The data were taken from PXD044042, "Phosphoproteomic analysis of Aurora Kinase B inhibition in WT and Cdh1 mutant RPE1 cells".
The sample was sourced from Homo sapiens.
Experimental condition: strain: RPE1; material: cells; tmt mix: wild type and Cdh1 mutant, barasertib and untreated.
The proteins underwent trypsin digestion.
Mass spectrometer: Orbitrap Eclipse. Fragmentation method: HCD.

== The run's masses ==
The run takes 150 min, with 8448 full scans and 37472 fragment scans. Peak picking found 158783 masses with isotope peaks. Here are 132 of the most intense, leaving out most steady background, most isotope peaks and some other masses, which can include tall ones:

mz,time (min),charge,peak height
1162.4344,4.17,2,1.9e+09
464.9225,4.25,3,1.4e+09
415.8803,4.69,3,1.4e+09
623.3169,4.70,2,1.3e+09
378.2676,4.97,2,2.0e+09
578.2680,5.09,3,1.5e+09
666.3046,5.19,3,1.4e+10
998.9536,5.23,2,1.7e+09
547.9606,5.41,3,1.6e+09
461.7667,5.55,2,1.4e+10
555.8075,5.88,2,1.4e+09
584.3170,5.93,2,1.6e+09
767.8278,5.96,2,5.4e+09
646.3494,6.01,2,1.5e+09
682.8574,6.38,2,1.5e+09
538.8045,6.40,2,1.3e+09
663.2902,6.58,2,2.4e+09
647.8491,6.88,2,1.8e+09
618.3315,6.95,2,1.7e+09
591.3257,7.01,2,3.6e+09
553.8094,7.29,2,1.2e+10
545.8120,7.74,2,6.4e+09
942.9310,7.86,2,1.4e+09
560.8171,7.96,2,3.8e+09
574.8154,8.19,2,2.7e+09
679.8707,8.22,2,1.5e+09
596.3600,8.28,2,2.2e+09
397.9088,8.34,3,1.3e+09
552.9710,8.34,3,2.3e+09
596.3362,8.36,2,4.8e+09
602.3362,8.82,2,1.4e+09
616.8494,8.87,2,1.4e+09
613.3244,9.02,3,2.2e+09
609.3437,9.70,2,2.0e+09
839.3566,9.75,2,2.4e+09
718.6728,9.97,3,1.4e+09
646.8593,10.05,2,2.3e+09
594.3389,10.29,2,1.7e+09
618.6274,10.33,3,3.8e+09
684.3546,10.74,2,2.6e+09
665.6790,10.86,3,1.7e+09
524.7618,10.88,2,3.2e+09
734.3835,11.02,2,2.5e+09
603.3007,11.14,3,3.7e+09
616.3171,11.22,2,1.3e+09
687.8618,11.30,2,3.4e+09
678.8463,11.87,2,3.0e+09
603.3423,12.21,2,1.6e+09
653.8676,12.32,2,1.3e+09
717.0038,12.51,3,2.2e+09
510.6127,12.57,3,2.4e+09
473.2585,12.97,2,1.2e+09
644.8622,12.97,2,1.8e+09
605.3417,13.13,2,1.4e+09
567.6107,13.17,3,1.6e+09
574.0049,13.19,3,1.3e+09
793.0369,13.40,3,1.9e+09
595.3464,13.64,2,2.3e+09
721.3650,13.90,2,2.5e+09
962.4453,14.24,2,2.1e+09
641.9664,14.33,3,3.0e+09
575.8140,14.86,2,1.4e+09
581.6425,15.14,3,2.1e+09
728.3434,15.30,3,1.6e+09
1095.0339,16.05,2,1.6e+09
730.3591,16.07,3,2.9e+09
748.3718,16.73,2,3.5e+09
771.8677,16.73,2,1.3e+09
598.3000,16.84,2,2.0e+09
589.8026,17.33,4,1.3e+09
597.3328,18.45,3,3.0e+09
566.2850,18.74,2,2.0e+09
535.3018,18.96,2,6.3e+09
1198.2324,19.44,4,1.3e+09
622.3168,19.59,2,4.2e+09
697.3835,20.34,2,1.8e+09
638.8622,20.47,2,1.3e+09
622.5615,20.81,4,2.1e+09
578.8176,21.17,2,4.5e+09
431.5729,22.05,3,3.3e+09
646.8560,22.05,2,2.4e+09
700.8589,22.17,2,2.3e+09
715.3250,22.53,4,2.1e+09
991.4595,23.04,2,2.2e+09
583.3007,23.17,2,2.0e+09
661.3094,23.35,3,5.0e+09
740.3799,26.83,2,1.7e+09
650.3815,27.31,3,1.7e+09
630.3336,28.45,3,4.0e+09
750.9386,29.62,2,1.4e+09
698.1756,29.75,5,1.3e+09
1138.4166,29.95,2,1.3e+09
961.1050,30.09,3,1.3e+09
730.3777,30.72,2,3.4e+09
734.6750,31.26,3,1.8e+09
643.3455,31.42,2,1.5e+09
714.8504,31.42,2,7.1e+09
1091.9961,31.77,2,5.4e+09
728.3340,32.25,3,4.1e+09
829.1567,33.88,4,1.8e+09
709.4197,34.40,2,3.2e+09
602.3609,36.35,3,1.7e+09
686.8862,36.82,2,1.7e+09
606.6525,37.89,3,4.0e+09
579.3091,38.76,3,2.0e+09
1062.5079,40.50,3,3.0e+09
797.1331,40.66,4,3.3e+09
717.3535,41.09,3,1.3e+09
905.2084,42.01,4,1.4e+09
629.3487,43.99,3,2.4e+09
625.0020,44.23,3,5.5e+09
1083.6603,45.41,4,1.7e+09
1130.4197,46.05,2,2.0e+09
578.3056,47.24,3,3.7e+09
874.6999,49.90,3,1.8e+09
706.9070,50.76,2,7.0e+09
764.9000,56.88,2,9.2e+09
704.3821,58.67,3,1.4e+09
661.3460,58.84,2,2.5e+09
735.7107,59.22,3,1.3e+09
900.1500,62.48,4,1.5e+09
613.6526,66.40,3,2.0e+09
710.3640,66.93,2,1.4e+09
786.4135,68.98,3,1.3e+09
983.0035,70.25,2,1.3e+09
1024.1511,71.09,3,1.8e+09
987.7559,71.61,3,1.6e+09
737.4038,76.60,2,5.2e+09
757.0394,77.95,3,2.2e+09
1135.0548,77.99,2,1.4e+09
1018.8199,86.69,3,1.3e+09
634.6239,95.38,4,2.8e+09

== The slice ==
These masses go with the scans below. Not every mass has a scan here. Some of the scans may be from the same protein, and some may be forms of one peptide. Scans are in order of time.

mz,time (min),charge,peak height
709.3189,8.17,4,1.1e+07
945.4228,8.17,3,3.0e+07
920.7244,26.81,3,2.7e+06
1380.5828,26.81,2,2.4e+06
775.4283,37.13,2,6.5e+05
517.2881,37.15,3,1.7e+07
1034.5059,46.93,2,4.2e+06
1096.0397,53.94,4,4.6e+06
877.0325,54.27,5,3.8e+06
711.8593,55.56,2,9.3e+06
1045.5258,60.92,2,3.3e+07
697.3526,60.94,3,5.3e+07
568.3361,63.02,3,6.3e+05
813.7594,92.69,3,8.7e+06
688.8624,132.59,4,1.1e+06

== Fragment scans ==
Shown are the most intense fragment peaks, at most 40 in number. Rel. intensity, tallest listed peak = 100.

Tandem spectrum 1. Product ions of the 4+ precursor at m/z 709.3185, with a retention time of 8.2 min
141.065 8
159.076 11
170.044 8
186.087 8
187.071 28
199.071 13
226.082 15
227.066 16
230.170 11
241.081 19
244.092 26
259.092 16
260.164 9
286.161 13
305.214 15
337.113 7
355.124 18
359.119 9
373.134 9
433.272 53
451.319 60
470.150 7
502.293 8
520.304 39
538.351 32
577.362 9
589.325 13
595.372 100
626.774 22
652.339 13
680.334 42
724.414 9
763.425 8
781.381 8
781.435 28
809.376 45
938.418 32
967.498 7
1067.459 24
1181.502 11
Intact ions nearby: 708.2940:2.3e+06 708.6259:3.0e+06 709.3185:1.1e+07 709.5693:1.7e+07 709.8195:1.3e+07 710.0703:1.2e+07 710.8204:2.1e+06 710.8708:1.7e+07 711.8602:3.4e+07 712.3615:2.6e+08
Potential peptides:
  [TMTpro]-QSC[Carbamidomethyl]EEENAGAEDQDGEGEGSK[TMTpro] (99%)
Protein: CD276 antigen (CD276, Q5ZPR3)
Assignments: 595.372 [y3], 451.319 [y1], 433.272 [b1], 809.376 [b4], 680.334 [b3], 520.304 [b2], 938.418 [b5], 538.351 [y2], 187.071 [GE internal], 781.435 [y5], 244.092 [EN internal], 1067.459 [b6], 241.081 [EE-H2O internal], 355.124 [EEN-H2O internal], 259.092 [EE internal], 305.214 [intact tag], 226.082 [EN-H2O internal], 652.339 [a3], 159.076 [GE-CO internal], 1181.502 [b7], 577.362 [y3-H2O], 373.134 [EEN internal], 359.119 [DQD internal], 724.414 [y4], 186.087 [NA internal], 763.425 [y5-H2O], 502.293 [b2-H2O], 781.381 [a4], 967.498 [y7]

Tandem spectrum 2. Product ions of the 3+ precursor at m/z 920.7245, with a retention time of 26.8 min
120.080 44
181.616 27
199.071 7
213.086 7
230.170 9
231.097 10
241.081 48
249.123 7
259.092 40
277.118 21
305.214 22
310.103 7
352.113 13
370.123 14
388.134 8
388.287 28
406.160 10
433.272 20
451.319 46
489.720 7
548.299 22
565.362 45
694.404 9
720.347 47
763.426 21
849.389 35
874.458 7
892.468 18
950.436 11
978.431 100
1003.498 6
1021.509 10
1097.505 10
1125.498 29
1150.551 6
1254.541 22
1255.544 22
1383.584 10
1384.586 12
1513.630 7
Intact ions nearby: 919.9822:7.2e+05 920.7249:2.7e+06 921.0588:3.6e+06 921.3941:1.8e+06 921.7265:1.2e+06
Potential peptides:
  [TMTpro]-QDGDEEFEEEEEES[Phospho]ENK[TMTpro] (99%)
Protein: Zinc finger E-box-binding homeobox 2 (ZEB2, O60315)
Assignments: 978.431 [b6], 241.081 [EE-H2O internal], 720.347 [b4], 451.319 [y1], 565.362 [y2], 120.080 [Imm-F], 259.092 [EE internal], 849.389 [b5], 1125.498 [b7], 305.214 [intact tag], 1255.544 [b8 13C], 1254.541 [b8], 548.299 [b2], 763.426 [y4-H3PO4], 277.118 [EF internal], 433.272 [b1], 892.468 [y5-H3PO4], 370.123 [EEE-H2O internal], 1384.586 [b9 13C], 950.436 [a6], 231.097 [EE-CO internal], 1021.509 [y6-H3PO4], 1097.505 [a7], 1383.584 [b9], 406.160 [EEF internal], 694.404 [y3], 388.134 [EEE internal], 249.123 [EF-CO internal], 1150.551 [y7-H3PO4]

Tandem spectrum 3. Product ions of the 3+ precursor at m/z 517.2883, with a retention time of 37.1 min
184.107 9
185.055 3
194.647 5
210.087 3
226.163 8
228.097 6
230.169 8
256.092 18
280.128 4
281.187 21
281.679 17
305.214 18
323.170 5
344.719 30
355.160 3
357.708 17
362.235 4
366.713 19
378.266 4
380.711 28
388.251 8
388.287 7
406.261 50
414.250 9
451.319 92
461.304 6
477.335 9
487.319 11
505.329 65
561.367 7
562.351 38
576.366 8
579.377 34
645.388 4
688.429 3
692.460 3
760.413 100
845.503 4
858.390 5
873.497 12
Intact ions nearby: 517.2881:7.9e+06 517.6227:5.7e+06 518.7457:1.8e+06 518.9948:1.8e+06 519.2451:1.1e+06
Potential peptides:
  [TMTpro]-TVAS[Phospho]DLQK[TMTpro] (99%)
Protein: SH3 domain-binding protein 5-like (SH3BP5L, Q7L8J4)
Assignments: 760.413 [b5-H3PO4], 451.319 [y1], 505.329 [b2], 406.261 [b1], 562.351 [y2-NH3], 579.377 [y2], 305.214 [intact tag], 281.679 [y2-NH3++], 873.497 [b6-H3PO4], 487.319 [b2-H2O], 477.335 [a2], 576.366 [b3], 226.163 [y1++], 561.367 [y2-H2O], 858.390 [b5], 645.388 [b4-H3PO4], 378.266 [a1], 692.460 [y3]

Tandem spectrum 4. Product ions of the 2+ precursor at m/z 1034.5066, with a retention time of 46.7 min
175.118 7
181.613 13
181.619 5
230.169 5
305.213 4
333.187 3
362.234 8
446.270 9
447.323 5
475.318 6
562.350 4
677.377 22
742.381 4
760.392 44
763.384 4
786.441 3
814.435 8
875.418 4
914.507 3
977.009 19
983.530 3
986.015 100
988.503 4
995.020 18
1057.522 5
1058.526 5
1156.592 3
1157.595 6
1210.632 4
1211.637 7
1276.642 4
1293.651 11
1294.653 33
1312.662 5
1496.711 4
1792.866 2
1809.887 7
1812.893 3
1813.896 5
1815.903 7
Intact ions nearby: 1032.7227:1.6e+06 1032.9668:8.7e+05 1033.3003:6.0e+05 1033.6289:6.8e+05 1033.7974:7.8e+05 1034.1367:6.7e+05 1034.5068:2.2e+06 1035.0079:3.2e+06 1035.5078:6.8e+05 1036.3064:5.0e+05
Potential peptides:
  [TMTpro]-GLSDHVS[Phospho]LDGQELGTR (99%)
Protein: SH3 domain-binding protein 5-like (SH3BP5L, Q7L8J4)
Assignments: 760.392 [y7], 677.377 [b4], 1293.651 [y12-H3PO4], 446.270 [y4], 814.435 [b5], 362.234 [b1], 175.118 [y1], 475.318 [b2], 1058.526 [y10-H3PO4 13C], 1057.522 [y10-H3PO4], 447.323 [a2], 1210.632 [b9-H3PO4], 875.418 [y8], 305.213 [intact tag], 988.503 [y9], 562.350 [b3], 742.381 [y7-H2O], 1156.592 [y11-H3PO4], 786.441 [a5], 333.187 [y3]

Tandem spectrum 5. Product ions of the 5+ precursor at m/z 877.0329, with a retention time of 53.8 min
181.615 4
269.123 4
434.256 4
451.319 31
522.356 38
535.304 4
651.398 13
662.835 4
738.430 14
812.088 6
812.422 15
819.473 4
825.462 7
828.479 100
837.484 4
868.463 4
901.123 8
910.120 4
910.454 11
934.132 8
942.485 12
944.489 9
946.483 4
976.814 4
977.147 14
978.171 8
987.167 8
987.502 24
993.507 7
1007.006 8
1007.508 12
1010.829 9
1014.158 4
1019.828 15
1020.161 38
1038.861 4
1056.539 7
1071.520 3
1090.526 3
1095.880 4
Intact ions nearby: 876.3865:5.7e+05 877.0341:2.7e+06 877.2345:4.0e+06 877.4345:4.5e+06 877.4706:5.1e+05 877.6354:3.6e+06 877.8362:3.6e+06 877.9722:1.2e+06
Potential peptides:
  [TMTpro]-ETPQGELRPEVVEDEVPRS[Phospho]PVAEEPGGGGSSSSEAK[TMTpro] (75%)
  [TMTpro]-ETPQGELRPEVVEDEVPRSPVAEEPGGGGS[Phospho]SSSEAK[TMTpro] (5%)
  [TMTpro]-ETPQGELRPEVVEDEVPRSPVAEEPGGGGSS[Phospho]SSEAK[TMTpro] (5%)
Protein: SH3 domain-binding protein 5-like (SH3BP5L, Q7L8J4)
Assignments for the first candidate: 1020.161 [b24+++ 13C], 522.356 [y2], 451.319 [y1], 1019.828 [b24+++], 977.147 [b23+++ 13C], 738.430 [y4], 651.398 [y3], 942.485 [b14++], 1007.508 [b15++ 13C], 910.454 [b21+++ 13C], 1007.006 [b15++], 1056.539 [y8], 825.462 [y5], 662.835 [y12++], 535.304 [b2], 946.483 [b6], 910.120 [b21+++], 976.814 [b23+++], 434.256 [b1], 269.123 [PGGG internal]

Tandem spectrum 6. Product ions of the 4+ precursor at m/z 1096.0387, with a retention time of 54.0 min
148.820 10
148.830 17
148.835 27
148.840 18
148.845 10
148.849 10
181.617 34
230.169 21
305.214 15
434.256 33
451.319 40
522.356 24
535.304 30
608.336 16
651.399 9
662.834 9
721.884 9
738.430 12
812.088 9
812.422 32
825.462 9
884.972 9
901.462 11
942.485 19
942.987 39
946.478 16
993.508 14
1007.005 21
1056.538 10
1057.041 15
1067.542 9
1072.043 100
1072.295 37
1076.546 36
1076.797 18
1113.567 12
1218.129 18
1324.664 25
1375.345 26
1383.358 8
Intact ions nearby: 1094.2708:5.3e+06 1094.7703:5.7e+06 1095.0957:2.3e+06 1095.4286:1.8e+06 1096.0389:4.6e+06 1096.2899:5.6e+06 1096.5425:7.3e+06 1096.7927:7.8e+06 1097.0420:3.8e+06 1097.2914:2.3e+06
Potential peptides:
  [TMTpro]-ETPQGELRPEVVEDEVPRS[Phospho]PVAEEPGGGGSSSSEAK[TMTpro] (90%)
Protein: SH3 domain-binding protein 5-like (SH3BP5L, Q7L8J4)
Assignments: 451.319 [y1], 942.987 [b14++ 13C], 434.256 [b1], 535.304 [b2], 1324.664 [y12], 522.356 [y2], 1007.005 [b15++], 942.485 [b14++], 608.336 [b8++], 946.478 [b6], 305.214 [intact tag], 1113.567 [y9], 738.430 [y4], 1056.538 [y8], 884.972 [b13++], 662.834 [y12++], 651.399 [y3], 825.462 [y5]

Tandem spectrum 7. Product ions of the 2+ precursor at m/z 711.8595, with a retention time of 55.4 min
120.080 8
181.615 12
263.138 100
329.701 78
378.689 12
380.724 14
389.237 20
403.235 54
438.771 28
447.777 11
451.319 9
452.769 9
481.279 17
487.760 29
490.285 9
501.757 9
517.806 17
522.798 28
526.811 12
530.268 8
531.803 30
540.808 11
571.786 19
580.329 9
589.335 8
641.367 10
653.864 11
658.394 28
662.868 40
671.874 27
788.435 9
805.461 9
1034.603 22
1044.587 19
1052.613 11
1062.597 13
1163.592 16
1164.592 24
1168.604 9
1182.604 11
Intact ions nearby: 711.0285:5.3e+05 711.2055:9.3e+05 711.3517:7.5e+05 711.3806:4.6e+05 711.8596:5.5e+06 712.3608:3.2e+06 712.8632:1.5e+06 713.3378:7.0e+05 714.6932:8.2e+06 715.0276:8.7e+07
Potential peptides:
  [TMTpro]-RNT[Phospho]FVGTPF (99%)
Protein: Isoform A of Serine/threonine-protein kinase 24 (STK24, Q9Y6E0-2) (or a close relative)
Assignments: 263.138 [y2], 403.235 [b4-H3PO4++], 662.868 [prec-H3PO4++], 531.803 [b7-H3PO4++], 658.394 [b3-H3PO4], 571.786 [b7-H2O++], 481.279 [b6-H3PO4++], 1062.597 [b7-H3PO4], 805.461 [b4-H3PO4], 580.329 [b8-H3PO4++], 452.769 [b5-H3PO4++], 501.757 [b5++], 530.268 [b6++], 120.080 [Imm-F]

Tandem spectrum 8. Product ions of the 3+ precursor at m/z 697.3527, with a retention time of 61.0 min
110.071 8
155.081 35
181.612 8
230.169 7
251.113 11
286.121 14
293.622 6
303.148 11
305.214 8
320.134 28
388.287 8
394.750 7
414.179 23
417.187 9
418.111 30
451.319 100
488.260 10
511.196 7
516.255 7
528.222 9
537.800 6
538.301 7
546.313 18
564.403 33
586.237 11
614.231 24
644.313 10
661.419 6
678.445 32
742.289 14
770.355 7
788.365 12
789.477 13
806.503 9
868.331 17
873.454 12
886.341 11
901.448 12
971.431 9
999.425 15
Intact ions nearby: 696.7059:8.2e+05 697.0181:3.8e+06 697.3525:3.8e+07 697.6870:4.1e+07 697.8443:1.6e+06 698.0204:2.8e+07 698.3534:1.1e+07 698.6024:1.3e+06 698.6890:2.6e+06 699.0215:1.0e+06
Potential peptides:
  [Acetyl]-AHS[Phospho]PVQSGLPGMQNLK[TMTpro] (99%)
Protein: Isoform A of Serine/threonine-protein kinase 24 (STK24, Q9Y6E0-2)
Assignments: 451.319 [y1], 155.081 [PG internal], 564.403 [y2], 678.445 [y3], 418.111 [b3], 320.134 [b3-H3PO4], 614.231 [b5], 414.179 [PGMQ internal], 546.313 [y7++], 868.331 [b8-H2O], 999.425 [b9], 286.121 [PGM internal], 742.289 [b6], 789.477 [y4-NH3], 901.448 [b9-H3PO4], 788.365 [b8-H3PO4], 251.113 [b2], 886.341 [b8], 586.237 [a5], 644.313 [b6-H3PO4], 806.503 [y4], 528.222 [PGMQN internal], 417.187 [b4-H3PO4], 971.431 [a9], 305.214 [intact tag], 110.071 [Imm-H], 516.255 [b5-H3PO4], 538.301 [y7-NH3++ 13C], 661.419 [y3-NH3], 537.800 [y7-NH3++]

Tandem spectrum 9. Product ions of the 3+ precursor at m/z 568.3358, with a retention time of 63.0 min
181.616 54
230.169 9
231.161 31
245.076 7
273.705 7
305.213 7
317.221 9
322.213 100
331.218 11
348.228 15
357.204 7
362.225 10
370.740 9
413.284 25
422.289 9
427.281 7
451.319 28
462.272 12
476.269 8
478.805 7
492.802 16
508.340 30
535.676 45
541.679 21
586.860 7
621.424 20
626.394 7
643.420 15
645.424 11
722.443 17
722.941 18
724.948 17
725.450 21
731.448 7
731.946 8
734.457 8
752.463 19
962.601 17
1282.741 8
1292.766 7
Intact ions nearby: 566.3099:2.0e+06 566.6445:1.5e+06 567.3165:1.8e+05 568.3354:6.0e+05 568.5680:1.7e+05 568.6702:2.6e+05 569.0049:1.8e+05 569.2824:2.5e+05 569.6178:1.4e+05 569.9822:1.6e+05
Potential peptides:
  [TMTpro]-RLS[Phospho]PIMLGK[TMTpro] (99%)
Protein: Desumoylating isopeptidase 1 (DESI1, Q6ICB0)
Assignments: 322.213 [b3-H3PO4++], 535.676 [prec-H3PO4+++], 231.161 [b1++], 508.340 [y2], 451.319 [y1], 621.424 [y3], 752.463 [y4], 962.601 [y6], 492.802 [b6-H3PO4++], 643.420 [b3-H3PO4], 370.740 [b4-H3PO4++], 476.269 [b5++], 734.457 [y4-H2O], 305.213 [intact tag], 427.281 [b5-H3PO4++]

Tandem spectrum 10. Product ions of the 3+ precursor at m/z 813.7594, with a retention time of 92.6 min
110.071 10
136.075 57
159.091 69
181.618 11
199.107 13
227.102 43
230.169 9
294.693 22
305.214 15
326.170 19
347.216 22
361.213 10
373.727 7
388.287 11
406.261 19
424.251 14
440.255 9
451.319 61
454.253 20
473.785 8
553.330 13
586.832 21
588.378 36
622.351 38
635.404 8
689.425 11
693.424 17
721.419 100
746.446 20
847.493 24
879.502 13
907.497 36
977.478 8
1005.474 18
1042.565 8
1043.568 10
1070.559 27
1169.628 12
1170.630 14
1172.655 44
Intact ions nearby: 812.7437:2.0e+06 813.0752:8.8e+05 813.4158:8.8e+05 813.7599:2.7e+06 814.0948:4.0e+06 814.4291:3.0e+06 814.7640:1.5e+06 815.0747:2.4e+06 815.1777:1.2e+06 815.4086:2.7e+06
Potential peptides:
  [TMTpro]-TFS[Phospho]VWYVPEVTGTHK[TMTpro] (99%)
Protein: Filamin-A (FLNA, P21333)
Assignments: 721.419 [b4-H3PO4], 159.091 [Imm-W], 451.319 [y1], 136.075 [Imm-Y], 1172.655 [y8], 227.102 [PE internal], 622.351 [b3-H3PO4], 907.497 [b5-H3PO4], 588.378 [y2], 1070.559 [b6-H3PO4], 847.493 [y5], 294.693 [y2++], 586.832 [y8++], 746.446 [y4], 326.170 [VPE internal], 406.261 [b1], 1005.474 [b5], 305.214 [intact tag], 1170.630 [b7-H3PO4 13C], 424.251 [y5++], 553.330 [b2], 199.107 [PE-CO internal], 1169.628 [b7-H3PO4], 689.425 [y3], 110.071 [Imm-H], 977.478 [a5], 473.785 [y6++], 373.727 [y4++]

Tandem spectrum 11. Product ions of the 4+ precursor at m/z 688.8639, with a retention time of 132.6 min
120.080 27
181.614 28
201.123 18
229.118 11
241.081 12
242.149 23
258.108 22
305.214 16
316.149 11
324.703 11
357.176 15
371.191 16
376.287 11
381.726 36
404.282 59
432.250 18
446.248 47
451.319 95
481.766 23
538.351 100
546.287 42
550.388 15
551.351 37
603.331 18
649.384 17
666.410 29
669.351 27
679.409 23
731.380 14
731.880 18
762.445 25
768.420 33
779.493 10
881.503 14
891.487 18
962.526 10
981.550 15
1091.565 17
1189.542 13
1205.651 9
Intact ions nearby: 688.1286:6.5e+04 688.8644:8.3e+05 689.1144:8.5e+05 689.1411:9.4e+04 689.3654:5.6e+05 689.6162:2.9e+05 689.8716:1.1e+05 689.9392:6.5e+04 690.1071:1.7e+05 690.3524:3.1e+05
Potential peptides:
  [TMTpro]-VFQT[Phospho]EAELQEVISDLQSK[TMTpro] (99%)
Protein: DNA repair protein RAD50 (RAD50, Q92878)
Assignments: 538.351 [y2], 451.319 [y1], 404.282 [b1], 551.351 [b2], 666.410 [y3], 120.080 [Imm-F], 762.445 [b4-H3PO4], 679.409 [b3], 242.149 [LQ internal], 258.108 [QE internal], 201.123 [IS internal], 891.487 [b5-H3PO4], 1091.565 [b7-H3PO4], 649.384 [y3-NH3], 371.191 [ELQ internal], 305.214 [intact tag], 357.176 [QEV internal], 981.550 [y6], 1189.542 [b7], 316.149 [ISD internal], 229.118 [EV internal], 376.287 [a1], 324.703 [y3-H2O++], 962.526 [b6-H3PO4], 779.493 [y4]

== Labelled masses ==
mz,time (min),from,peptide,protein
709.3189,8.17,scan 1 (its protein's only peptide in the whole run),[TMTpro]-QSC[Carbamidomethyl]EEENAGAEDQDGEGEGSK[TMTpro],CD276 (rests on one peptide)
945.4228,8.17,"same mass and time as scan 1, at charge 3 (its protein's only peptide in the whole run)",[TMTpro]-QSC[Carbamidomethyl]EEENAGAEDQDGEGEGSK[TMTpro],CD276 (rests on one peptide)
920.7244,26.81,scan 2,[TMTpro]-QDGDEEFEEEEEES[Phospho]ENK[TMTpro],ZEB2
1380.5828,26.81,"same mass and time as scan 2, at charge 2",[TMTpro]-QDGDEEFEEEEEES[Phospho]ENK[TMTpro],ZEB2
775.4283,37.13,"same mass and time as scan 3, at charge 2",[TMTpro]-TVAS[Phospho]DLQK[TMTpro],SH3BP5L
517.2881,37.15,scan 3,[TMTpro]-TVAS[Phospho]DLQK[TMTpro],SH3BP5L
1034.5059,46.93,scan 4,[TMTpro]-GLSDHVS[Phospho]LDGQELGTR,SH3BP5L
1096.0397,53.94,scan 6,[TMTpro]-ETPQGELRPEVVEDEVPRS[Phospho]PVAEEPGGGGSSSSEAK[TMTpro],SH3BP5L
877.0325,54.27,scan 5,[TMTpro]-ETPQGELRPEVVEDEVPRS[Phospho]PVAEEPGGGGSSSSEAK[TMTpro] (site uncertain),SH3BP5L
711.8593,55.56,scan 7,[TMTpro]-RNT[Phospho]FVGTPF,STK24 (or a close relative)
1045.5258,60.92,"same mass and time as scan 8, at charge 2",[Acetyl]-AHS[Phospho]PVQSGLPGMQNLK[TMTpro],STK24
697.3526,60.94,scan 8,[Acetyl]-AHS[Phospho]PVQSGLPGMQNLK[TMTpro],STK24
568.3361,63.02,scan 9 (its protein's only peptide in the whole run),[TMTpro]-RLS[Phospho]PIMLGK[TMTpro],DESI1 (rests on one peptide)
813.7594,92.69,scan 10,[TMTpro]-TFS[Phospho]VWYVPEVTGTHK[TMTpro],FLNA
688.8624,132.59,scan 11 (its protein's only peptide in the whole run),[TMTpro]-VFQT[Phospho]EAELQEVISDLQSK[TMTpro],RAD50 (rests on one peptide)

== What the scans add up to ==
- Scans 3, 4, 5 and 6: 3 peptides of SH3 domain-binding protein 5-like (SH3BP5L, Q7L8J4). These scans cover residues 12-47, 340-347 and 356-371 of its 393 residues.
- Scans 7 and 8: 2 peptides of Isoform A of Serine/threonine-protein kinase 24 (STK24, Q9Y6E0-2). These scans cover residues 2-17 and 176-184 of its 431 residues. 1 of the peptides could also come from a close relative.